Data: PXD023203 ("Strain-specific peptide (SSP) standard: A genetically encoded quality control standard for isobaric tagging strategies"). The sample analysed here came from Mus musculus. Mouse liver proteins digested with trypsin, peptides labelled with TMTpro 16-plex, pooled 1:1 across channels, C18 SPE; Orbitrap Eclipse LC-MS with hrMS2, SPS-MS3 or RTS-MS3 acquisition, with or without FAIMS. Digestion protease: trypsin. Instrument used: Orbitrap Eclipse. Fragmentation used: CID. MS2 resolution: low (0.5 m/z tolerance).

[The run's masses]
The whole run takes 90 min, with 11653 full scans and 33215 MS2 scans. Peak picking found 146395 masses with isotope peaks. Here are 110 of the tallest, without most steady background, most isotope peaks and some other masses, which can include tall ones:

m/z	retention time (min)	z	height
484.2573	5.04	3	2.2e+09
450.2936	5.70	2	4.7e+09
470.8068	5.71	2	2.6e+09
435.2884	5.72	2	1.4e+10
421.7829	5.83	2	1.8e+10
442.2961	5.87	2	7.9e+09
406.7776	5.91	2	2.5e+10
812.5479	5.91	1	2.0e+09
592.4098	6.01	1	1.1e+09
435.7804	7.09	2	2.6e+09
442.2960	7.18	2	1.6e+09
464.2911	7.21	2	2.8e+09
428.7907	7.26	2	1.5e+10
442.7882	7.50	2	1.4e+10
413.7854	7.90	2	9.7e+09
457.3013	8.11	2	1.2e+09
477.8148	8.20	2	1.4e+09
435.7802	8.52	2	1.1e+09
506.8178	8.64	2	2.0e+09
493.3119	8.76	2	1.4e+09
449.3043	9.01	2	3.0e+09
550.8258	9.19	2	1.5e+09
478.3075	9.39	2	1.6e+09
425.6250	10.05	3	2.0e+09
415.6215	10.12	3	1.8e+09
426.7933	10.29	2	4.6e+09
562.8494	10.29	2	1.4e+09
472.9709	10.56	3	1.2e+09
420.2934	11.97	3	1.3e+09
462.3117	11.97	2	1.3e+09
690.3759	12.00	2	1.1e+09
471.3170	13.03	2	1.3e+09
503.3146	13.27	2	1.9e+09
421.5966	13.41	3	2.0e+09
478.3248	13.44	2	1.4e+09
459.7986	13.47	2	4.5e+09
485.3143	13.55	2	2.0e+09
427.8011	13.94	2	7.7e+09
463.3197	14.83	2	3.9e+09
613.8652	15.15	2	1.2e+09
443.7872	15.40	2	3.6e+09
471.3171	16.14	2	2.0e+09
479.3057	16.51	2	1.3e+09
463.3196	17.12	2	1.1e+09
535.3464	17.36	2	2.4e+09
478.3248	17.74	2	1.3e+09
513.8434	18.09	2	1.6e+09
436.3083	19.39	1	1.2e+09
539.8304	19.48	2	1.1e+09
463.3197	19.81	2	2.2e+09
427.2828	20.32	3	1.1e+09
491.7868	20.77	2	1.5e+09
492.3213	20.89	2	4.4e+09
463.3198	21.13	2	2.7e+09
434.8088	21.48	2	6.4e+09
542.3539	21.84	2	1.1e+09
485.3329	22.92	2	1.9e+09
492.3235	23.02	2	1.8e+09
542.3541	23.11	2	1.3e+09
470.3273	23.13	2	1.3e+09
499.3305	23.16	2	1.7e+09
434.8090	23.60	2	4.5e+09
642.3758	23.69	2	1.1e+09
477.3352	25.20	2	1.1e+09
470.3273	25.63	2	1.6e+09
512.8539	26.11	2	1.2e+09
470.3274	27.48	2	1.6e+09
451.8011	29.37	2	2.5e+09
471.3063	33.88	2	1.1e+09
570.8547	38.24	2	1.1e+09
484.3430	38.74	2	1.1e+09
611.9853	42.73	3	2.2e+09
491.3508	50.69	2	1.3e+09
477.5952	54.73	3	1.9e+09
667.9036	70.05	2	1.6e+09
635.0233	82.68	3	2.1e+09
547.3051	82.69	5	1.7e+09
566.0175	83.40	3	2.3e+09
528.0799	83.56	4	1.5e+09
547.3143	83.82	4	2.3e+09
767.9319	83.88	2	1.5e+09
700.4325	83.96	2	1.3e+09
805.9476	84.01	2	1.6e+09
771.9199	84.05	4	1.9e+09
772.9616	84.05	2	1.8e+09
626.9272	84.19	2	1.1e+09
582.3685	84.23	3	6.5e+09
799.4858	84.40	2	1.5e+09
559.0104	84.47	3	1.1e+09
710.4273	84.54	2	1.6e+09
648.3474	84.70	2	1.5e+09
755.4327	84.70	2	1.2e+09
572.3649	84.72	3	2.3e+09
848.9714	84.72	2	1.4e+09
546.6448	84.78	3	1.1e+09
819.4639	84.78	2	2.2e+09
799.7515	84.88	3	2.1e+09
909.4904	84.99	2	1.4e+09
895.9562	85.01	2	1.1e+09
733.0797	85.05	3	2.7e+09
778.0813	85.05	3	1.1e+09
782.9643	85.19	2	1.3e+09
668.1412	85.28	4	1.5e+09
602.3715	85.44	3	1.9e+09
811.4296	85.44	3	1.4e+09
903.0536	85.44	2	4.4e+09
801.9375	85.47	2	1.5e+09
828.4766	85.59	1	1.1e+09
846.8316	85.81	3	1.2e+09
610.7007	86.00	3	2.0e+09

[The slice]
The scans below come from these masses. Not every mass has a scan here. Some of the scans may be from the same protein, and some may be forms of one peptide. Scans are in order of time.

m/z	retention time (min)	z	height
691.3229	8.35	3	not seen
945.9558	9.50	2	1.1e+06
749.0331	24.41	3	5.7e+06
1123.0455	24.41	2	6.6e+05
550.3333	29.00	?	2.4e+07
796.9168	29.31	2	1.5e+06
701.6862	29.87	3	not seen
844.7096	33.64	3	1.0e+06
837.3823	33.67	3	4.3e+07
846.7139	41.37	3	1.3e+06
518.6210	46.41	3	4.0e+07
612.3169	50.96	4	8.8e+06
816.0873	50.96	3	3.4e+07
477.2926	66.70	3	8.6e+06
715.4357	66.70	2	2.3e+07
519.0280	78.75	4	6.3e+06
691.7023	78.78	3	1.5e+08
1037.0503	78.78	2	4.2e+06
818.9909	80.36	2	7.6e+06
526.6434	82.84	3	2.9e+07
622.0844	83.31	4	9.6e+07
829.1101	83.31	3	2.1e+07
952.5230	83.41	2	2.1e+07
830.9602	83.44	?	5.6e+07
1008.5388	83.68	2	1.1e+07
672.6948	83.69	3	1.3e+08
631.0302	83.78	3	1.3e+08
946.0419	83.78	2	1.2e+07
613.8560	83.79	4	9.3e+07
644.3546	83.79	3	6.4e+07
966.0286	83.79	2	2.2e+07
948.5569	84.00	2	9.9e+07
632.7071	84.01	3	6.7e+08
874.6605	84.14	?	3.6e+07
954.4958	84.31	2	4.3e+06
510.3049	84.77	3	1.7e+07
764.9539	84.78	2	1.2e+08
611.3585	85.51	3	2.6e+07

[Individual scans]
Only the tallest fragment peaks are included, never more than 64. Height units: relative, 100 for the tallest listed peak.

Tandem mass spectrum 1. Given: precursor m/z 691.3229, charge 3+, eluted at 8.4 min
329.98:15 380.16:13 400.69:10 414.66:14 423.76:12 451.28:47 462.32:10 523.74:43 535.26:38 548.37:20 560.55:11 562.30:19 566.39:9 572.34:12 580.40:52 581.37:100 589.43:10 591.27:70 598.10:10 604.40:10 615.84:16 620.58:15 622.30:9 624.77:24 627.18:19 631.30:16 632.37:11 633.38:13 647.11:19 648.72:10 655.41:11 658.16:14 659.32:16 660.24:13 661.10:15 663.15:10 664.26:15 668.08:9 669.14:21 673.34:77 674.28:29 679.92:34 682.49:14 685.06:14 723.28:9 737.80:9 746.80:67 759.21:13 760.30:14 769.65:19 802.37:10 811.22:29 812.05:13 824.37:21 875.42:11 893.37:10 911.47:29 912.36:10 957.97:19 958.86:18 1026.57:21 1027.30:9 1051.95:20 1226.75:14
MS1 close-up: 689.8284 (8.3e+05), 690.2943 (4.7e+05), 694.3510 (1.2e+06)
Matched peaks:
* 451.28 = y1 +K[+304.2071]
* 580.40 = y2 +E
* 824.37 = y4 +ED
* 911.47 = y5 +S
* 1026.57 = y6 +D
* 769.65 = y11 2+
* 535.26 = b2 +[+304.2071]-DD
* 622.30 = b3 +S
* 380.16 = b4 2+ +H
* 423.76 = b5 2+ +S
* 523.74 = b7 2+ +AE
* 581.37 = b8 2+ +D
* 624.77 = b9 2+ +S
* 746.80 = b11 2+ +ED
* 562.30 = y2-H2O
* 572.34 = b8-H2O 2+
* 615.84 = b9-H2O 2+
* 737.80 = b11-H2O 2+
* 802.37 = b12-H2O 2+
* 912.36 = y5 iso1
Proposed peptides:
1. [+304.2071]-DDSHSAEDSEDEK[+304.2071] (confidence 0.99)
Source protein: Nuclear ubiquitous casein and cyclin-dependent kinase substrate 1 (Nucks1, Q80XU3)

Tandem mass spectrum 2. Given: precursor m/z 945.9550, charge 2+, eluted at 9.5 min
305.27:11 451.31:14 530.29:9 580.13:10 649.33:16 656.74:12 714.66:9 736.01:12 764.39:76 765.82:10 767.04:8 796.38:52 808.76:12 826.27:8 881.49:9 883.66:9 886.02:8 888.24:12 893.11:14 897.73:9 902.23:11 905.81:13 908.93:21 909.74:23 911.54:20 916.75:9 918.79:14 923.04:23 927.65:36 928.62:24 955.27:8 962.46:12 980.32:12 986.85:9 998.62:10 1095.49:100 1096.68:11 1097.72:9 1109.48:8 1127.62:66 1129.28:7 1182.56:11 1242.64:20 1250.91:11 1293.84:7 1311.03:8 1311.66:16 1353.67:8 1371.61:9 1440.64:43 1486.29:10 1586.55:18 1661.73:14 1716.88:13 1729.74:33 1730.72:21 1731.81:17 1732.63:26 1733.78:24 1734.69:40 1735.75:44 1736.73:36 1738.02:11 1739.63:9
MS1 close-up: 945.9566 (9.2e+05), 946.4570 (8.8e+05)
Matched peaks:
* 451.31 = y1 +K[+304.2071]
* 796.38 = y4 +SEE
* 911.54 = y5 +D
* 1127.62 = y7 +SE
* 1242.64 = y8 +D
* 1371.61 = y9 +E
* 649.33 = b3 +[+304.2071]-SQE
* 764.39 = b4 +D
* 1095.49 = b7 +SED
* 1182.56 = b8 +S
* 1311.66 = b9 +E
* 1440.64 = b10 +E
* 1353.67 = y9-H2O
* 962.46 = b6-H2O
* 1096.68 = b7 iso1
Proposed peptides:
1. [+304.2071]-SQEDSEDSEEK[+304.2071] (confidence 0.99)
Source protein: Nuclear ubiquitous casein and cyclin-dependent kinase substrate 1 (Nucks1, Q80XU3)

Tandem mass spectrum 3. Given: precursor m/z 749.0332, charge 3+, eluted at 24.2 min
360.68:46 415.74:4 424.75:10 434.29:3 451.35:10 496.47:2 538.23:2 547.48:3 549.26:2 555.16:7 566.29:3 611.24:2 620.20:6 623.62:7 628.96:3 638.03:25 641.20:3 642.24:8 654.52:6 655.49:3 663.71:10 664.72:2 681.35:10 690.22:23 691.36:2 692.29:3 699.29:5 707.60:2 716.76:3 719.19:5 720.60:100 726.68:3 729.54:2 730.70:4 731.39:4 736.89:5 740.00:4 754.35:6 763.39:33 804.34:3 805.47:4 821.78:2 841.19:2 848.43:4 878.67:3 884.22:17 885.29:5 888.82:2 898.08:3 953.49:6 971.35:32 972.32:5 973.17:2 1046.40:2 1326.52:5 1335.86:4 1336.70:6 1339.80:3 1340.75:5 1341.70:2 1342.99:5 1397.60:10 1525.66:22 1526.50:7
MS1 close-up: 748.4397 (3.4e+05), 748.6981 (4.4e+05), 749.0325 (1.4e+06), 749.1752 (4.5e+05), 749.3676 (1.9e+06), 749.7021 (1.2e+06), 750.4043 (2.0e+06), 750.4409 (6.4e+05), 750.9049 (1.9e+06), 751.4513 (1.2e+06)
Matched peaks:
* 451.35 = y1 +K[+304.2071]
* 566.29 = y2 +D
* 720.60 = y4 +PG
* 360.68 = y4 2+
* 848.43 = y5 +Q
* 424.75 = y5 2+
* 638.03 = y10 2+
* 681.35 = y11 2+ +S
* 884.22 = b5
* 971.35 = b6 +S
* 1326.52 = b10
* 663.71 = b10 2+
* 1397.60 = b11 +A
* 699.29 = b11 2+
* 1525.66 = b12 +Q
* 953.49 = b6-H2O
* 690.22 = b11-H2O 2+
* 885.29 = b5 iso1
* 972.32 = b6 iso1
* 1526.50 = b12 iso1
Proposed peptides:
1. [+304.2071]-EDGDYSPNGSAQPGDK[+304.2071] (confidence 0.99)
Source protein: 2-oxoadipate dehydrogenase complex component E1 (Dhtkd1, A2ATU0)

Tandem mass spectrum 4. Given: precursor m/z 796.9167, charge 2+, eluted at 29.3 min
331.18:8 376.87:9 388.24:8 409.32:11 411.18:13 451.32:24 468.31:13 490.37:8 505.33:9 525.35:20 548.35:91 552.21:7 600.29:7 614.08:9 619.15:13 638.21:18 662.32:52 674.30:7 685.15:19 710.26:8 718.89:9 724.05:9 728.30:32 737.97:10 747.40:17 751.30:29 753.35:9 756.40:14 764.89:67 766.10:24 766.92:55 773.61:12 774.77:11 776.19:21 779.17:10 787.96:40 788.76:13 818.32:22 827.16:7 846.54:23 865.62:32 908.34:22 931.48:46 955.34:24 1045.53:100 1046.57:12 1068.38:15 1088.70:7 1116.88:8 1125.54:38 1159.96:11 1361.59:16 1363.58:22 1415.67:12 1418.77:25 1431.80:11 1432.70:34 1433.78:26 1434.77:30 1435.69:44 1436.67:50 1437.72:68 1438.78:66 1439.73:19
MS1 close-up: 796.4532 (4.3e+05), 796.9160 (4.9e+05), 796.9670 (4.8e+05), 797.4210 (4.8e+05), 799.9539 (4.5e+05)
Matched peaks:
* 614.08 = y5
* 728.30 = y7 +GG
* 827.16 = y8 +V
* 955.34 = y9 +Q
* 1068.38 = y10 +L
* 1125.54 = y11 +G
* 468.31 = b1 +[+304.2071]-Y
* 525.35 = b2 +G
* 638.21 = b3 +L
* 865.62 = b5 +QV
* 1418.77 = b11
* 710.26 = y7-H2O
* 787.96 = precursor-H2O 2+
Proposed peptides:
1. [+304.2071]-YGLQVGGAAC[+57.0215]HR (confidence 0.99)
Source protein: Nicotinate-nucleotide pyrophosphorylase [carboxylating] (Qprt, Q91X91)

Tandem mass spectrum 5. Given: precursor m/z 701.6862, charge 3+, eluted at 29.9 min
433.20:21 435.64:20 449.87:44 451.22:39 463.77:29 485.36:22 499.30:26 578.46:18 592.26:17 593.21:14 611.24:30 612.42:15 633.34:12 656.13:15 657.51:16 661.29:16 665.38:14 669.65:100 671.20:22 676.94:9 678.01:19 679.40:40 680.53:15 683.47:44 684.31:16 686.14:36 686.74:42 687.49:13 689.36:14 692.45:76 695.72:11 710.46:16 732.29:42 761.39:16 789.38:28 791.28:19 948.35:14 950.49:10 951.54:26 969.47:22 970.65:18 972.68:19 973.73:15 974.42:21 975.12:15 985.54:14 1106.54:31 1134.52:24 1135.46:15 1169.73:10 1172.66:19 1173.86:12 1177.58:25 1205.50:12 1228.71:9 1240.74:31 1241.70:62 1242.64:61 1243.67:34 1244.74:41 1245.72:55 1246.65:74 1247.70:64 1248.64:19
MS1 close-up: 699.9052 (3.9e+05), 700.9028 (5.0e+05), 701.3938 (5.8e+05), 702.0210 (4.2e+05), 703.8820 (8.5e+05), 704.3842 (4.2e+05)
Matched peaks:
* 732.29 = y6
* 948.35 = y8 +TD
* 1134.52 = y10 +GE
* 1205.50 = y11 +A
* 633.34 = b3 +[+304.2071]-TVQ
* 761.39 = b4 +Q
* 449.87 = b5 2+ +H
* 969.47 = b6 +A
* 578.46 = b8 2+ +GE
* 686.74 = b10 2+ +TD
* 951.54 = b6-H2O
* 695.72 = precursor-H2O 3+
* 1135.46 = y10 iso1
Proposed peptides:
1. [+304.2071]-TVQQHAGETDPVTT[+27.9949]MR (confidence 0.20)
2. [+304.2071]-TVQQHAGETDPVT[+27.9949]TMR (confidence 0.15)
Same sequence; the site is what is uncertain.
Source protein: Hydroxyacylglutathione hydrolase, mitochondrial (Hagh, Q99KB8), if the peptide is right

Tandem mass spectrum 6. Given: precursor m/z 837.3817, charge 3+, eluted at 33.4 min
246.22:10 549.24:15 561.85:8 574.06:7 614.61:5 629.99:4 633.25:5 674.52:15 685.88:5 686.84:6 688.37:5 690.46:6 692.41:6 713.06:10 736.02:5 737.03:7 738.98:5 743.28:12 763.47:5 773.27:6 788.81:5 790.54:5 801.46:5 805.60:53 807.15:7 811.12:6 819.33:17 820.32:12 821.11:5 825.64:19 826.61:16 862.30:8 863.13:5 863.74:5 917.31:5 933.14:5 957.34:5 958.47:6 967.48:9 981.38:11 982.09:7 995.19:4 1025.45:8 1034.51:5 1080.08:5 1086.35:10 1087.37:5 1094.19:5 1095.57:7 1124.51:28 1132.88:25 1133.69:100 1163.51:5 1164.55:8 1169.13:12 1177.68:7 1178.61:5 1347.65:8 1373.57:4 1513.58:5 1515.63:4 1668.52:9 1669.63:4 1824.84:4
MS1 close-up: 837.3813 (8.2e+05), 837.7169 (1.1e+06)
Matched peaks:
* 246.22 = y2 +AR
* 549.24 = y5 +STD
* 743.28 = y7 +GH
* 957.34 = y9 +DV
* 1086.35 = y10 +E
* 1347.65 = y12 +NF
* 674.52 = y12 2+
* 738.98 = y13 2+ +E
* 633.25 = b3 +[+304.2071]-EQA
* 690.46 = b4 +G
* 862.30 = b6 +GD
* 1034.51 = b8 +AT
* 1163.51 = b9 +E
* 713.06 = b11 2+ +NF
* 1668.52 = b13 +ED
* 1824.84 = b15 +VG
* 981.38 = b16 2+ +H
* 1132.88 = b19 2+ +STD
* 825.64 = b13-H2O 2+
* 863.13 = b6 iso1
* 1087.37 = y10 iso1
* 1669.63 = b13 iso1
Proposed peptides:
1. [+304.2071]-EQAGGDATENFEDVGHSTDAR (confidence 0.99)
Source protein: Cytochrome b5 (Cyb5a, P56395)

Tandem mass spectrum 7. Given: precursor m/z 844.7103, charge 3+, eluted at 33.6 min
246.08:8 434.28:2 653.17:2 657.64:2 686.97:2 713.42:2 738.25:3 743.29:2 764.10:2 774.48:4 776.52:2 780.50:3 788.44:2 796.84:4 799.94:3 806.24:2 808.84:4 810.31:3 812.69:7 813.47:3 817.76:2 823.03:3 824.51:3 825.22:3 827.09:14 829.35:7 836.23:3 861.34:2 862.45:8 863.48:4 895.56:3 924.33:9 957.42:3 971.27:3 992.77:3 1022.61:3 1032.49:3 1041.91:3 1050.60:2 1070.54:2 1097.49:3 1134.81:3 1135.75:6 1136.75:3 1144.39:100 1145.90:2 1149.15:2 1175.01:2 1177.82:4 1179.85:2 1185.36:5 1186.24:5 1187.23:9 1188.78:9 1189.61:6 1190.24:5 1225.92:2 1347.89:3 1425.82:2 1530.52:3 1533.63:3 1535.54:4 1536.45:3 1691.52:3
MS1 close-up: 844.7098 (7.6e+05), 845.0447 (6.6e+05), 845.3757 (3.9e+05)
Matched peaks: none
Proposed peptides: unidentified

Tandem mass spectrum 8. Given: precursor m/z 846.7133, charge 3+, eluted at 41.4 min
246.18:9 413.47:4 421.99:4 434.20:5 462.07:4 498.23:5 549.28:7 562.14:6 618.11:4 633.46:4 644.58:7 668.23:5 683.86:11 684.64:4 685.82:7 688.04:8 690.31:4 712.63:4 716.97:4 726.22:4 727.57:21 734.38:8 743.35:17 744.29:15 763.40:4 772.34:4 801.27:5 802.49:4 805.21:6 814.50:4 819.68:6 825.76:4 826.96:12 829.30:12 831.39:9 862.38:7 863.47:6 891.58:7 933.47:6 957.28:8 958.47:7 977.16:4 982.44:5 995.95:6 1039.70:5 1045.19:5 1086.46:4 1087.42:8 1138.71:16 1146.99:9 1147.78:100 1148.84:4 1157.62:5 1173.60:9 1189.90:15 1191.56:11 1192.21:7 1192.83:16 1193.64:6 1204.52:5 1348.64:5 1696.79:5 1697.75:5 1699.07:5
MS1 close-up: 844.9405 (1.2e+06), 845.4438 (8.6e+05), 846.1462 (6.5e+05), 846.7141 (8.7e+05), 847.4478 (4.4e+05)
Compared with scan 6, the neutral mass is about 27.99 Da heavier. Shared peaks include that scan's b3, b4, b6, y2, y5, y7 and y10. Moved by the same mass, divided by the ion's charge: scan 6's b9 to 1191.56, b13 to 1696.79, b19 2+ to 1146.99.
Matched peaks:
* 246.18 = y2 +AR
* 549.28 = y5 +STD
* 743.35 = y7 +GH
* 1086.46 = y10 +EDV
* 434.20 = b1 +[+304.2071]-E
* 633.46 = b3 +QA
* 690.31 = b4 +G
* 862.38 = b6 +GD
* 933.47 = b7 +A
* 1191.56 = b9 +T[+27.9949]E
* 1696.79 = b13
* 1146.99 = b19 2+
* 668.23 = y6-H2O
* 1138.71 = b19-NH3 2+
* 1173.60 = b20-H2O 2+ or b9-H2O
* 1697.75 = b13 iso1
Proposed peptides:
1. [+304.2071]-EQAGGDAT[+27.9949]ENFEDVGHSTDAR (confidence 0.85)
Source protein: Cytochrome b5 (Cyb5a, P56395)

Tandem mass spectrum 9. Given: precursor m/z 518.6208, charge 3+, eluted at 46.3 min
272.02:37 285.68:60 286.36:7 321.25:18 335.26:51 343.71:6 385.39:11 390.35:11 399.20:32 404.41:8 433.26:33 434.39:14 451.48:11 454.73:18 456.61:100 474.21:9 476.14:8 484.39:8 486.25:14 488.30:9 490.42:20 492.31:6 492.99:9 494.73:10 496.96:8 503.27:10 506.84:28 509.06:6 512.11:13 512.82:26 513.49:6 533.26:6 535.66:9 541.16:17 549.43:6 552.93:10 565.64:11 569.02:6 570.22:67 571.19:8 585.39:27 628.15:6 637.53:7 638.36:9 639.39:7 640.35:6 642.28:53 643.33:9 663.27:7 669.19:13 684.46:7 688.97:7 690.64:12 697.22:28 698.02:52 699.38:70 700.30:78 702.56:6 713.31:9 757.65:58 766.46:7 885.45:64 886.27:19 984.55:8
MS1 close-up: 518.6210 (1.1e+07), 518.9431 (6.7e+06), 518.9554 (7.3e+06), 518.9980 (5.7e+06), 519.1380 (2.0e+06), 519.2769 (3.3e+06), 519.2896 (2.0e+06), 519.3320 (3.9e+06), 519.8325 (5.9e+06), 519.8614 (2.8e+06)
Matched peaks:
* 272.02 = y2 +PR
* 385.39 = y3 +I
* 642.28 = y5 +WA
* 885.45 = y7 +QD
* 984.55 = y8 +V
* 492.99 = y8 2+
* 433.26 = b1 +[+304.2071]-Q
* 570.22 = b2 +H
* 285.68 = b2 2+
* 669.19 = b3 +V
* 335.26 = b3 2+
* 399.20 = b4 2+ +Q
* 585.39 = b7 2+ +DWA
* 690.64 = b9 2+ +IP
* 456.61 = b5 2+ or y4
* 512.82 = precursor-H2O 3+
* 571.19 = b2 iso1
* 643.33 = y5 iso1
* 886.27 = y7 iso1
Proposed peptides:
1. [+304.2071]-QHVQDWAIPR (confidence 0.99)
Source protein: L-gulonolactone oxidase (Gulo, P58710)

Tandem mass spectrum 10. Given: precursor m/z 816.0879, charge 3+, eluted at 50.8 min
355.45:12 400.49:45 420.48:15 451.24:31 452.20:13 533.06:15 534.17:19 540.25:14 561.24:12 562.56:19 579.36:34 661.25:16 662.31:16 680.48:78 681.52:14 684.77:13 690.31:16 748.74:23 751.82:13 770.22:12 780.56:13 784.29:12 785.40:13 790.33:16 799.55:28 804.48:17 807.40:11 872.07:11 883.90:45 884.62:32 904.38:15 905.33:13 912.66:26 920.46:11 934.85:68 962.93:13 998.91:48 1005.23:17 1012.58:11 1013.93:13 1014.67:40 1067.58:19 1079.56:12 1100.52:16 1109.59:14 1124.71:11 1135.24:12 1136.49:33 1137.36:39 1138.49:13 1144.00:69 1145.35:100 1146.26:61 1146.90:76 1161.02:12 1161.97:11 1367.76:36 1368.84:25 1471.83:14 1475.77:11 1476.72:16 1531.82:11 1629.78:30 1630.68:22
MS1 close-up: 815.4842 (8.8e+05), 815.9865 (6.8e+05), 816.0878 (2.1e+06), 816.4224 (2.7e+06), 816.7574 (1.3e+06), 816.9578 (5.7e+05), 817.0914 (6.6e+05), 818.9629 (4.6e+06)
Matched peaks:
* 451.24 = y1 +K[+304.2071]
* 579.36 = y2 +Q
* 680.48 = y3 +T
* 1079.56 = y6 +YVH
* 690.31 = y9 2+ +GQD
* 1013.93 = y14 2+
* 790.33 = b4
* 904.38 = b5 +N
* 1067.58 = b6 +Y
* 1124.71 = b7 +G
* 1367.76 = b9 +QD
* 684.77 = b9 2+
* 1629.78 = b11 +YV
* 883.90 = b12 2+ +H
* 934.85 = b13 2+ +T
* 998.91 = b14 2+ +Q
* 799.55 = y4-H2O
* 1005.23 = y14-H2O 2+
* 662.31 = y8 2+ or y3-H2O
* 452.20 = y1 iso1
* 681.52 = y3 iso1
* 1368.84 = b9 iso1
* 1630.68 = b11 iso1
Proposed peptides:
1. [+304.2071]-DIQENYGQDYVHTQK[+304.2071] (confidence 0.99)
Source protein: Estradiol 17-beta-dehydrogenase 2 (Hsd17b2, P51658)

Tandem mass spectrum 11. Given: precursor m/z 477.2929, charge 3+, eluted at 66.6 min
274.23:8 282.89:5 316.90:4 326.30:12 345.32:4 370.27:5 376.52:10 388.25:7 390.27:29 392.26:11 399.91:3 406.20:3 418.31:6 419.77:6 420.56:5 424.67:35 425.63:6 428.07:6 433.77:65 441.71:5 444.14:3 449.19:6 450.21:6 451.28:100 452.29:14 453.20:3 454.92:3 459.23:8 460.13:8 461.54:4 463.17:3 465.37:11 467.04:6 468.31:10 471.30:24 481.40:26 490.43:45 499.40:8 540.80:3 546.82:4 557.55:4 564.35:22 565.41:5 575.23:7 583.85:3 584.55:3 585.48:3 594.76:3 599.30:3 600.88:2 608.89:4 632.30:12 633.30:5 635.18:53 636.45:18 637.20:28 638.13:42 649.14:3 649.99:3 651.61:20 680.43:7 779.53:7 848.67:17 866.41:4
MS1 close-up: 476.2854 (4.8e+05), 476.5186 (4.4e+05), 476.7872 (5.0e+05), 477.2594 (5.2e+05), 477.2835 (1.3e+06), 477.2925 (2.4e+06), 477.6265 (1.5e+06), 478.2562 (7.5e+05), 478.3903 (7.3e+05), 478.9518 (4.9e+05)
Matched peaks:
* 451.28 = y1 +K[+304.2071]
* 564.35 = y2 +L
* 326.30 = y3 2+ +S
* 399.91 = y4 2+ +F
* 499.40 = y7 2+ +AAG
* 575.23 = b3 +[+304.2071]-QAA
* 632.30 = b4 +G
* 779.53 = b5 +F
* 390.27 = b5 2+
* 866.41 = b6 +S
* 433.77 = b6 2+
* 490.43 = b7 2+ +L
* 424.67 = b6-H2O 2+
* 481.40 = b7-H2O 2+
* 471.30 = precursor-H2O 3+
* 452.29 = y1 iso1
* 565.41 = y2 iso1
Proposed peptides:
1. [+304.2071]-QAAGFSLK[+304.2071] (confidence 0.99)
Source protein: Nicotinate-nucleotide pyrophosphorylase [carboxylating] (Qprt, Q91X91)

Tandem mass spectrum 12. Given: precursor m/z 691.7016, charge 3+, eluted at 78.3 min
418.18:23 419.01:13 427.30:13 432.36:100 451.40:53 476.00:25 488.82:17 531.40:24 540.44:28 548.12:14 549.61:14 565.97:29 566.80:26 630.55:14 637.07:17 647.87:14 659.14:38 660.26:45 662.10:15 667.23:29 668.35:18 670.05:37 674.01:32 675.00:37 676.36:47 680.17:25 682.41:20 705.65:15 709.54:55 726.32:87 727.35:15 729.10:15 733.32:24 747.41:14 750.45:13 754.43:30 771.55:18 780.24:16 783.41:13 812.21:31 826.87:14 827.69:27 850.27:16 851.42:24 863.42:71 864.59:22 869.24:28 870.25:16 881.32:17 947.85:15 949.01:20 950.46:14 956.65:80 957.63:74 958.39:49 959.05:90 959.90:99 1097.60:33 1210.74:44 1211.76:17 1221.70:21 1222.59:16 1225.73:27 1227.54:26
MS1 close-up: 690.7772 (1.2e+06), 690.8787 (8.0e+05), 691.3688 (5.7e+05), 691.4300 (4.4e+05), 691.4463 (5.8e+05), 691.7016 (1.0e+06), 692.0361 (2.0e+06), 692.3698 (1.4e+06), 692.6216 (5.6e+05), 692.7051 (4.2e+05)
Matched peaks:
* 451.40 = y1 +K[+304.2071]
* 726.32 = y3 +C[+57.0215]D
* 863.42 = y4 +H
* 881.32 = b6
* 1097.60 = b8 +SE
* 549.61 = b8 2+
* 1210.74 = b9 +L
* 754.43 = b11 2+ +HC[+57.0215]
* 812.21 = b12 2+ +D
* 750.45 = b5-H2O
* 476.00 = b7-H2O 2+
* 540.44 = b8-H2O 2+
* 432.36 = b6-H2O 2+ or y4 2+
* 488.82 = y10 3+ or y5 2+
* 727.35 = y3 iso1
* 864.59 = y4 iso1
* 1211.76 = b9 iso1
Proposed peptides:
1. [+304.2071]-GTFASLSELHC[+57.0215]DK[+304.2071] (confidence 0.98)
Source protein: Hemoglobin subunit beta-1 (Hbb-b1, P02088) (or a close relative)

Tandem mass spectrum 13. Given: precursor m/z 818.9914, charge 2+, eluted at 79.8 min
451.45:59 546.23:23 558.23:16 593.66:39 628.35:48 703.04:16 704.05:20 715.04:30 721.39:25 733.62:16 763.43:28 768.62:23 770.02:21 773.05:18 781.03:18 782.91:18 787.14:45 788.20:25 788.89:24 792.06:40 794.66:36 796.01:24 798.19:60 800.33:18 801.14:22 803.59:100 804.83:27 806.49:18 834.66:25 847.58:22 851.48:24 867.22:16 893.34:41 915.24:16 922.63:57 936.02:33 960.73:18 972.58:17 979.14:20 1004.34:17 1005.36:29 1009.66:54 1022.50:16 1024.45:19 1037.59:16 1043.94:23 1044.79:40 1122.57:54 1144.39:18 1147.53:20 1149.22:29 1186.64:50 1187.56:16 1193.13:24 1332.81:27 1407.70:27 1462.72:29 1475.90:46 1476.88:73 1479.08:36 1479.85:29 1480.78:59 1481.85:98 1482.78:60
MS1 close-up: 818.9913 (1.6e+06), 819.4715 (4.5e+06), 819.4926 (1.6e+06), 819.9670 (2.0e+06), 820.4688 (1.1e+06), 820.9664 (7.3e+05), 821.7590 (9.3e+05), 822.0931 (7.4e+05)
Matched peaks:
* 451.45 = y1 +K[+304.2071]
* 593.66 = y3 +AA
* 851.48 = y5 +EE
* 922.63 = y6 +A
* 1009.66 = y7 +S
* 1122.57 = y8 +L
* 628.35 = b3 +[+304.2071]-PLL
* 1044.79 = b7
* 1186.64 = b9 +AA
* 768.62 = b5-H2O
* 1187.56 = b9 iso1
Proposed peptides:
1. [+304.2071]-PLLSAEEAAK[+304.2071] (confidence 0.99)
Source protein: Staphylococcal nuclease domain-containing protein 1 (Snd1, Q78PY7)

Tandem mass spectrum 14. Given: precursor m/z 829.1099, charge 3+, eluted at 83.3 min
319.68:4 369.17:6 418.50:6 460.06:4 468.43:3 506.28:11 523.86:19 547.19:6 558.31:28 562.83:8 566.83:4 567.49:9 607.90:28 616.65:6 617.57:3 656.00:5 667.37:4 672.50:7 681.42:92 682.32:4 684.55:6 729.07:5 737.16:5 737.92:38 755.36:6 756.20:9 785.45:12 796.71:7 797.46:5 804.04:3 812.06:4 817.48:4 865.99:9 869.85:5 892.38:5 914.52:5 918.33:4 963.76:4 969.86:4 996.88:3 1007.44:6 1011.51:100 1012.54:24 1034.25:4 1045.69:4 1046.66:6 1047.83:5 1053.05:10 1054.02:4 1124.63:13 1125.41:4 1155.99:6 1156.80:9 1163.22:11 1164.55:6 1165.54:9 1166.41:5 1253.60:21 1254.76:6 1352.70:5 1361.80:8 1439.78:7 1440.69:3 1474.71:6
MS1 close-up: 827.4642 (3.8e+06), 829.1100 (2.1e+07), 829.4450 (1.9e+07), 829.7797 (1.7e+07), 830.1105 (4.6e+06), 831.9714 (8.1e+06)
Matched peaks:
* 785.45 = y6
* 914.52 = y7 +E
* 1011.51 = y8 +P
* 506.28 = y8 2+
* 1124.63 = y9 +L
* 562.83 = y9 2+
* 1253.60 = y10 +E
* 1352.70 = y11 +V
* 1439.78 = y12 +S
* 865.99 = y14 2+ +YQ
* 1046.66 = b6
* 523.86 = b6 2+
* 567.49 = b7 2+ +S
* 1361.80 = b9 +VE
* 681.42 = b9 2+
* 737.92 = b10 2+ +L
* 1034.25 = b15 2+
* 667.37 = y5-NH3
* 558.31 = b7-H2O 2+
* 607.90 = b8-H2O 2+
* 1012.54 = y8 iso1
* 1047.83 = b6 iso1
* 1254.76 = y10 iso1
* 1440.69 = y12 iso1
Proposed peptides:
1. [+304.2071]-LHTVYQSVELPETHQMLR (confidence 0.99)
Source protein: Short-chain specific acyl-CoA dehydrogenase, mitochondrial (Acads, Q07417)

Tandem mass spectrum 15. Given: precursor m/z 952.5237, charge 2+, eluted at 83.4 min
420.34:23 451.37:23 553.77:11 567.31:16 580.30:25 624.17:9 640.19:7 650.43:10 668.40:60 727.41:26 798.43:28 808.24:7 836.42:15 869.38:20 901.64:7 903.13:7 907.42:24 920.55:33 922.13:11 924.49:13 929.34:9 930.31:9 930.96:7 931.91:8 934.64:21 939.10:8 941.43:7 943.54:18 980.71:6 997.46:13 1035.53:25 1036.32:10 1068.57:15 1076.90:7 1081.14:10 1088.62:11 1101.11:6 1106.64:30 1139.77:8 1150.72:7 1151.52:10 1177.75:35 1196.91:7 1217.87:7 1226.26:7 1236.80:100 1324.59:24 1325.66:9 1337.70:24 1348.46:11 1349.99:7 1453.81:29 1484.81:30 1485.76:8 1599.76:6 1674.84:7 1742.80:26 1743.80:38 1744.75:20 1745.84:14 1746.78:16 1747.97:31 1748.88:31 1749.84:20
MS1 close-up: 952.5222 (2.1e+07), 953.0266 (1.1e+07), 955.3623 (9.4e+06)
Matched peaks:
* 451.37 = y1 +K[+304.2071]
* 580.30 = y2 +Q[+0.9840]
* 727.41 = y3 +F
* 798.43 = y4 +A
* 869.38 = y5 +A
* 997.46 = y6 +Q
* 1068.57 = y7 +A
* 1139.77 = y8 +A
* 1236.80 = y9 +P
* 1337.70 = y10 +T
* 1484.81 = y11 +F
* 420.34 = b1 +[+304.2071]-D
* 567.31 = b2 +F
* 668.40 = b3 +T
* 836.42 = b5 +PA
* 907.42 = b6 +A
* 1035.53 = b7 +Q
* 1106.64 = b8 +A
* 1177.75 = b9 +A
* 1324.59 = b10 +F
* 1453.81 = b11 +Q[+0.9840]
* 980.71 = y6-NH3
* 650.43 = b3-H2O
* 1088.62 = b8-H2O
* 640.19 = a3
* 943.54 = precursor-H2O 2+
* 1325.66 = b10 iso1
* 1485.76 = y11 iso1
Proposed peptides:
1. [+304.2071]-DFTPAAQAAFQ[+0.9840]K[+304.2071] (confidence 0.99)
Source protein: Hemoglobin subunit beta-1 (Hbb-b1, P02088) (or a close relative)

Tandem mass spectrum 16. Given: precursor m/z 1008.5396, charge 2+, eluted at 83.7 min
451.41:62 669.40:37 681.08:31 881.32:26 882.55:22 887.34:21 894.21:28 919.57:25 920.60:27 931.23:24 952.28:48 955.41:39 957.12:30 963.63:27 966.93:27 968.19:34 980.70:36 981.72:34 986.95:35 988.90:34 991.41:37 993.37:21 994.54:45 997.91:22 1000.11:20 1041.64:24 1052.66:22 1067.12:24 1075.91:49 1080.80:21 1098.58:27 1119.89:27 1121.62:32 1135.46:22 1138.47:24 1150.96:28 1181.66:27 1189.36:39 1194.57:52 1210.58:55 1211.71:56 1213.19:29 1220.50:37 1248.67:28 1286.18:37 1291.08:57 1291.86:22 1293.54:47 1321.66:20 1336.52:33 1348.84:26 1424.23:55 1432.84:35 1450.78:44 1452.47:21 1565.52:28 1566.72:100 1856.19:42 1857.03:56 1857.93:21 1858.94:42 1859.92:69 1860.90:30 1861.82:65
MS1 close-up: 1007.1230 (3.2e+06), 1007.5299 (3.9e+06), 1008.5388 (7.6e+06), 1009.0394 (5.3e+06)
Against scan 12, the neutral mass is about 57.02 Da lighter. Recurring here: scan 12's b6, b9 and y1. Moved by the same mass: scan 12's y3 to 669.40.
Matched peaks:
* 451.41 = y1 +K[+304.2071]
* 669.40 = y3 +CD
* 919.57 = y5 +LH
* 1135.46 = y7 +SE
* 1248.67 = y8 +L
* 881.32 = b6
* 1210.58 = b9 +SEL
* 1450.78 = b11 +HC
* 1432.84 = b11-H2O
Proposed peptides:
1. [+304.2071]-GTFASLSELHCDK[+304.2071] (confidence 0.90)
Source protein: Hemoglobin subunit beta-1 (Hbb-b1, P02088) (or a close relative)

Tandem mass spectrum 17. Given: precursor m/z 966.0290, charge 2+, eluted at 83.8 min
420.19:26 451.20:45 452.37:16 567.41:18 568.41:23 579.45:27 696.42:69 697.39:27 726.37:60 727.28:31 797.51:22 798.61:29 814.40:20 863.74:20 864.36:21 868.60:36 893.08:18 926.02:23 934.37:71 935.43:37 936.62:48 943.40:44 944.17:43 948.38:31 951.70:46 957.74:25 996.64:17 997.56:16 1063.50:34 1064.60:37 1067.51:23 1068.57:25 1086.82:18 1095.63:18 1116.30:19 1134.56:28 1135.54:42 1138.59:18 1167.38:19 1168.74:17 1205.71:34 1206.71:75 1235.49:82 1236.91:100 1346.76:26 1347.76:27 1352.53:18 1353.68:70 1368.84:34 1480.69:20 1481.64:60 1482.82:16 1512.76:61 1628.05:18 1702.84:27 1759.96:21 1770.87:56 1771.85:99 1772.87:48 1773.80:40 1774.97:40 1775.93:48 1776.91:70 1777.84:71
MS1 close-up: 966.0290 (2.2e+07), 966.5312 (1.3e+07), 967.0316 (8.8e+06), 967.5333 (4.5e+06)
Compared with scan 15, the neutral mass is about 27.01 Da heavier. The peaks in common include scan 15's b1, b2 and y1. Shifted by that mass: that scan's b11 to 1480.69.
Matched peaks:
* 451.20 = y1 +K[+304.2071]
* 579.45 = y2 +Q
* 726.37 = y3 +F
* 797.51 = y4 +A
* 868.60 = y5 +A
* 996.64 = y6 +Q
* 1067.51 = y7 +A
* 1138.59 = y8 +A
* 1235.49 = y9 +P
* 420.19 = b1 +[+304.2071]-D
* 567.41 = b2 +F
* 696.42 = b3 +T[+27.9949]
* 864.36 = b5 +PA
* 1063.50 = b7 +AQ
* 1134.56 = b8 +A
* 1205.71 = b9 +A
* 1352.53 = b10 +F
* 1480.69 = b11 +Q
* 1346.76 = y10-H2O
* 1347.76 = y10-NH3
* 452.37 = y1 iso1
* 697.39 = b3 iso1
* 727.28 = y3 iso1
Proposed peptides:
1. [+304.2071]-DFT[+27.9949]PAAQAAFQK[+304.2071] (confidence 0.90)
Source protein: Hemoglobin subunit beta-1 (Hbb-b1, P02088) (or a close relative)

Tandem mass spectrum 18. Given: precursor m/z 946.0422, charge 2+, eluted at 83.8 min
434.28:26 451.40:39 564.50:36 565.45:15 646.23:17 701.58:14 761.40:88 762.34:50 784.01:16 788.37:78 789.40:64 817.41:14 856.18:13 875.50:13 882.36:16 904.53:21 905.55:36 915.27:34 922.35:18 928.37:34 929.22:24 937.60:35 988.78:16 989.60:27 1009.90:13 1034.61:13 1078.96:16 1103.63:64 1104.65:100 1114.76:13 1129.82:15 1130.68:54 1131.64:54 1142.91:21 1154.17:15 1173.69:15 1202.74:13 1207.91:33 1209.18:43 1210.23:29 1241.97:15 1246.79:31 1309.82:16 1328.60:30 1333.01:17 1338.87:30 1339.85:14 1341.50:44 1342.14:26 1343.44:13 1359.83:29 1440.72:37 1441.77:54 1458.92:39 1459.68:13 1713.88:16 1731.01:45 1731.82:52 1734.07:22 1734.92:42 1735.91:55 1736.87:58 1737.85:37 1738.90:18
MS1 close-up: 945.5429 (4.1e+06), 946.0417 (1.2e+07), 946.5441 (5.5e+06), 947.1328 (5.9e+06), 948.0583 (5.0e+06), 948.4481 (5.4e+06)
Matched peaks:
* 451.40 = y1 +K[+304.2071]
* 564.50 = y2 +L
* 701.58 = y3 +H
* 788.37 = y4 +S
* 1130.68 = y7 +NLD
* 434.28 = b1 +[+304.2071]-E
* 646.23 = b3 +VL
* 761.40 = b4 +D
* 875.50 = b5 +N
* 988.78 = b6 +L
* 1103.63 = b7 +D
* 1440.72 = b10 +SHL
* 1173.69 = b8-NH3
* 1309.82 = b9-H2O
* 565.45 = y2 iso1
* 762.34 = b4 iso1
Proposed peptides:
1. [+304.2071]-EVLDNLDSHLK[+304.2071] (confidence 0.99)
Source protein: L-gulonolactone oxidase (Gulo, P58710)

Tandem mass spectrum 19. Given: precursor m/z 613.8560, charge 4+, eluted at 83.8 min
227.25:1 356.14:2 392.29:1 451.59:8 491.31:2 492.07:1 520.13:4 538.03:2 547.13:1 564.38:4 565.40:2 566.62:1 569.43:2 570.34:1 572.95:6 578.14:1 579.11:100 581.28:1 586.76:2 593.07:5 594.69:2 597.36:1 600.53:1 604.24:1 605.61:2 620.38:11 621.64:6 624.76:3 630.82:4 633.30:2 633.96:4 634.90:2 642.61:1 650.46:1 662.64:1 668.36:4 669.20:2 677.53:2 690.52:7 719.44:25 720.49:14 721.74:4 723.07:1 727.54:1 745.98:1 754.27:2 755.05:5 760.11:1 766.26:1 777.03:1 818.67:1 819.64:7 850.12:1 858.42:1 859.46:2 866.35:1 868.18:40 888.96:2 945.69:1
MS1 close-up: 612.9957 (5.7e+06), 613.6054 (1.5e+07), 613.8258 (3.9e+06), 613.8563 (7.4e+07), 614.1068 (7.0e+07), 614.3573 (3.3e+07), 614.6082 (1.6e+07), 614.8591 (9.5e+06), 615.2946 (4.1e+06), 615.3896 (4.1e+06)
Matched peaks:
* 564.38 = y2 +LK[+304.2071]
* 520.13 = y6 2+
* 579.11 = y12 3+
* 620.38 = b3 +[+304.2071]-SVE
* 719.44 = b4 +V
* 451.59 = y5 2+ or y1
* 565.40 = y2 iso1
* 720.49 = b4 iso1
Proposed peptides:
1. [+304.2071]-SVEVPEELQVHSHLLK[+304.2071] (confidence 0.99)
Source protein: 2-oxoadipate dehydrogenase complex component E1 (Dhtkd1, A2ATU0)

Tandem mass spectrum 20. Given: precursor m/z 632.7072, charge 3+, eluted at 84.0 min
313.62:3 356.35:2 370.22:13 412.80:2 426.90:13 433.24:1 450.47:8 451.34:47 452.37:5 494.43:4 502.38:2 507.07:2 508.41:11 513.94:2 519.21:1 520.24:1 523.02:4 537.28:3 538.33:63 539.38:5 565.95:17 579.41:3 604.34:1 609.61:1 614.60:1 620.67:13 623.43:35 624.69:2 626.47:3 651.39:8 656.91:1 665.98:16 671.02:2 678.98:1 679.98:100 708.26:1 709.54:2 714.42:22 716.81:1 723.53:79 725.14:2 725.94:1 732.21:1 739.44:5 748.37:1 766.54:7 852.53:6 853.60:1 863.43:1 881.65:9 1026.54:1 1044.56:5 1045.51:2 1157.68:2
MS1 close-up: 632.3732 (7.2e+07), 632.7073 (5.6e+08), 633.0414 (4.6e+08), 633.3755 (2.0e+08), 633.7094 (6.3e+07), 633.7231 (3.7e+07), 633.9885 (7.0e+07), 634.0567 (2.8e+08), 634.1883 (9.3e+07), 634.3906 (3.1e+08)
Matched peaks:
* 451.34 = y1 +K[+304.2071]
* 538.33 = y2 +S
* 651.39 = y3 +L
* 766.54 = y4 +D
* 881.65 = y5 +D
* 1044.56 = y6 +Y
* 523.02 = y6 2+
* 1157.68 = y7 +I
* 579.41 = y7 2+
* 626.47 = b3 +[+304.2071]-HAL
* 313.62 = b3 2+
* 739.44 = b4 +I
* 370.22 = b4 2+
* 852.53 = b5 +I
* 426.90 = b5 2+
* 508.41 = b6 2+ +Y
* 565.95 = b7 2+ +D
* 623.43 = b8 2+ +D
* 679.98 = b9 2+ +L
* 723.53 = b10 2+ +S
* 513.94 = y6-H2O 2+
* 671.02 = b9-H2O 2+
* 714.42 = b10-H2O 2+
* 452.37 = y1 iso1
* 539.38 = y2 iso1
* 853.60 = b5 iso1
* 1045.51 = y6 iso1
Proposed peptides:
1. [+304.2071]-HALIIYDDLSK[+304.2071] (confidence 0.99)
Source protein: ATP synthase F(1) complex subunit alpha, mitochondrial (Atp5f1a, Q03265)

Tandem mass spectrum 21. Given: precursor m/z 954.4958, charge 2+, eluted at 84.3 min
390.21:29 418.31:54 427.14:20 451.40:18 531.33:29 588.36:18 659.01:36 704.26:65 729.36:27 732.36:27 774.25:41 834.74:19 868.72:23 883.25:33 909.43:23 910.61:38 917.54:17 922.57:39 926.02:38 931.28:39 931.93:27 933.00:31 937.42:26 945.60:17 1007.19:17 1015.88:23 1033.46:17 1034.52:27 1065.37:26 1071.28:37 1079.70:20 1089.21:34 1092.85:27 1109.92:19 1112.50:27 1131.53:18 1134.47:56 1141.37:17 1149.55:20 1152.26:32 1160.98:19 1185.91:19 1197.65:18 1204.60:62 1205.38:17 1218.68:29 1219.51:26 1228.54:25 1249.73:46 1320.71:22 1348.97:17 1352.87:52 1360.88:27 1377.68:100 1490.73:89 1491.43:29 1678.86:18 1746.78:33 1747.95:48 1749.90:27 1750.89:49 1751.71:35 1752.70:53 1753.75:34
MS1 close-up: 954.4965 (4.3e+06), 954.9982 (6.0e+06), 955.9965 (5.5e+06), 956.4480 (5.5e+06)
Matched peaks:
* 704.26 = y6
* 1033.46 = y9 +S[+27.9949]VD
* 1134.47 = y10 +T
* 1249.73 = y11 +D
* 1320.71 = y12 +A
* 1377.68 = y13 +G
* 1490.73 = y14 +L
* 418.31 = b1 +[+304.2071]-I
* 531.33 = b2 +L
* 588.36 = b3 +G
* 774.25 = b5 +AD
* 1204.60 = b9
* 390.21 = a1
* 945.60 = precursor-H2O 2+
Proposed peptides:
1. [+304.2071]-ILGADTS[+27.9949]VDLEETGR (confidence 0.80)
2. [+304.2071]-ILGADT[+27.9949]SVDLEETGR (confidence 0.05)
Same sequence; the site is what is uncertain.
Source protein: ATP synthase F(1) complex subunit alpha, mitochondrial (Atp5f1a, Q03265)

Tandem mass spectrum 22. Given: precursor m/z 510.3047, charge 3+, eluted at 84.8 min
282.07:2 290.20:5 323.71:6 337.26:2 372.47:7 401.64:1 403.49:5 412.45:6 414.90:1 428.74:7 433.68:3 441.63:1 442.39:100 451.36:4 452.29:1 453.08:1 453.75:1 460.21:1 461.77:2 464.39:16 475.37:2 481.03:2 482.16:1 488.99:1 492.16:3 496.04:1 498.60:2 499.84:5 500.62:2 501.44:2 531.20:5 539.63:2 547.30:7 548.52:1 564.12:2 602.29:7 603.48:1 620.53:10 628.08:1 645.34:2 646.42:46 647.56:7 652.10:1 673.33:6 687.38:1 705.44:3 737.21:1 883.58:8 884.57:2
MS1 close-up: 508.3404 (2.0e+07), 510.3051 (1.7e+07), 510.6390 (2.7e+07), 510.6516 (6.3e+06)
Matched peaks:
* 290.20 = y2 +DR
* 531.20 = y4 +QL
* 602.29 = y5 +A
* 673.33 = y6 +A
* 883.58 = y8 +PI
* 442.39 = y8 2+
* 547.30 = b2 +[+304.2071]-EL
* 646.42 = b3 +V
* 428.74 = b5 2+ +PI
* 464.39 = b6 2+ +A
* 499.84 = b7 2+ +A
* 620.53 = b9 2+ +QL
* 603.48 = y5 iso1
* 647.56 = b3 iso1
* 884.57 = y8 iso1
Proposed peptides:
1. [+304.2071]-ELVPIAAQLDR (confidence 0.99)
Source protein: Short-chain specific acyl-CoA dehydrogenase, mitochondrial (Acads, Q07417)

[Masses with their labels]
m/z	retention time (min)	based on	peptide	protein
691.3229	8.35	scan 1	[+304.2071]-DDSHSAEDSEDEK[+304.2071]	Nucks1
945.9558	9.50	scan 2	[+304.2071]-SQEDSEDSEEK[+304.2071]	Nucks1
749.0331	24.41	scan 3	[+304.2071]-EDGDYSPNGSAQPGDK[+304.2071]	Dhtkd1
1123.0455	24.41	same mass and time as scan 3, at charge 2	[+304.2071]-EDGDYSPNGSAQPGDK[+304.2071]	Dhtkd1
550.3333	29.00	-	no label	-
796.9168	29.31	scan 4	[+304.2071]-YGLQVGGAAC[+57.0215]HR	Qprt
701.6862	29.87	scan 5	[+304.2071]-TVQQHAGETDPVTT[+27.9949]MR (only a guess)	Hagh, if the peptide is right
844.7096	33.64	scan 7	no label	-
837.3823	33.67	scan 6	[+304.2071]-EQAGGDATENFEDVGHSTDAR	Cyb5a
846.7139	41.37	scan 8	[+304.2071]-EQAGGDAT[+27.9949]ENFEDVGHSTDAR	Cyb5a
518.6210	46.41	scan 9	[+304.2071]-QHVQDWAIPR	Gulo
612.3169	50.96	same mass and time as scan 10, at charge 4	[+304.2071]-DIQENYGQDYVHTQK[+304.2071]	Hsd17b2
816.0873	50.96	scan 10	[+304.2071]-DIQENYGQDYVHTQK[+304.2071]	Hsd17b2
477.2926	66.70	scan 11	[+304.2071]-QAAGFSLK[+304.2071]	Qprt
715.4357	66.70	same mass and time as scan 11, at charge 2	[+304.2071]-QAAGFSLK[+304.2071]	Qprt
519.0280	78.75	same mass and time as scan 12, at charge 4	[+304.2071]-GTFASLSELHC[+57.0215]DK[+304.2071]	Hbb-b1 (or a close relative)
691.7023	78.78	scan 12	[+304.2071]-GTFASLSELHC[+57.0215]DK[+304.2071]	Hbb-b1 (or a close relative)
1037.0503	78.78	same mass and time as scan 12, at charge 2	[+304.2071]-GTFASLSELHC[+57.0215]DK[+304.2071]	Hbb-b1 (or a close relative)
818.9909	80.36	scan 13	[+304.2071]-PLLSAEEAAK[+304.2071]	Snd1
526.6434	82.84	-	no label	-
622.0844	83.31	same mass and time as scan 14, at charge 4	[+304.2071]-LHTVYQSVELPETHQMLR	Acads
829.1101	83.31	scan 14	[+304.2071]-LHTVYQSVELPETHQMLR	Acads
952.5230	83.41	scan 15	[+304.2071]-DFTPAAQAAFQ[+0.9840]K[+304.2071]	Hbb-b1 (or a close relative)
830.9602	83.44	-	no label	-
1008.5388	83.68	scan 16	[+304.2071]-GTFASLSELHCDK[+304.2071]	Hbb-b1 (or a close relative)
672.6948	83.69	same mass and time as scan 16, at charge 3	[+304.2071]-GTFASLSELHCDK[+304.2071]	Hbb-b1 (or a close relative)
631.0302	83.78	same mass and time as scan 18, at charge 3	[+304.2071]-EVLDNLDSHLK[+304.2071]	Gulo
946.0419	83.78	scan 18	[+304.2071]-EVLDNLDSHLK[+304.2071]	Gulo
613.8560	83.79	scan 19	[+304.2071]-SVEVPEELQVHSHLLK[+304.2071]	Dhtkd1
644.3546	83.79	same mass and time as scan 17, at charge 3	[+304.2071]-DFT[+27.9949]PAAQAAFQK[+304.2071]	Hbb-b1 (or a close relative)
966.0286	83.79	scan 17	[+304.2071]-DFT[+27.9949]PAAQAAFQK[+304.2071]	Hbb-b1 (or a close relative)
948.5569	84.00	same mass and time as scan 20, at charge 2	[+304.2071]-HALIIYDDLSK[+304.2071]	Atp5f1a
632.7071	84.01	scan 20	[+304.2071]-HALIIYDDLSK[+304.2071]	Atp5f1a
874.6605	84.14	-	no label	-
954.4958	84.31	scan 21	[+304.2071]-ILGADTS[+27.9949]VDLEETGR (site uncertain)	Atp5f1a
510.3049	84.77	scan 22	[+304.2071]-ELVPIAAQLDR	Acads
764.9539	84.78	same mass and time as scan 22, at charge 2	[+304.2071]-ELVPIAAQLDR	Acads
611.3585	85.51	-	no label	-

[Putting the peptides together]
- Scans 1 and 2: 2 peptides of Nuclear ubiquitous casein and cyclin-dependent kinase substrate 1 (Nucks1, Q80XU3). These scans cover residues 54-64 and 71-83 of its 234 residues.
- Scans 3 and 19: 2 peptides of 2-oxoadipate dehydrogenase complex component E1 (Dhtkd1, A2ATU0). These scans cover residues 310-325 and 539-554 of its 921 residues.
- Scans 4 and 11: 2 peptides of Nicotinate-nucleotide pyrophosphorylase [carboxylating] (Qprt, Q91X91). These scans cover residues 150-161 and 190-197 of its 299 residues.
- Scans 9 and 18: 2 peptides of L-gulonolactone oxidase (Gulo, P58710). These scans cover residues 201-211 and 304-313 of its 440 residues.
- Scans 12, 15, 16 and 17: 2 peptides of Hemoglobin subunit beta-1 (Hbb-b1, P02088). These scans cover residues 84-96 and 122-133 of its 147 residues. Each could also come from a close relative.
- Scans 14 and 22: 2 peptides of Short-chain specific acyl-CoA dehydrogenase, mitochondrial (Acads, Q07417). These scans cover residues 25-42 and 52-62 of its 412 residues.
- Scans 20 and 21: 2 peptides of ATP synthase F(1) complex subunit alpha, mitochondrial (Atp5f1a, Q03265). These scans cover residues 59-73 and 306-316 of its 553 residues.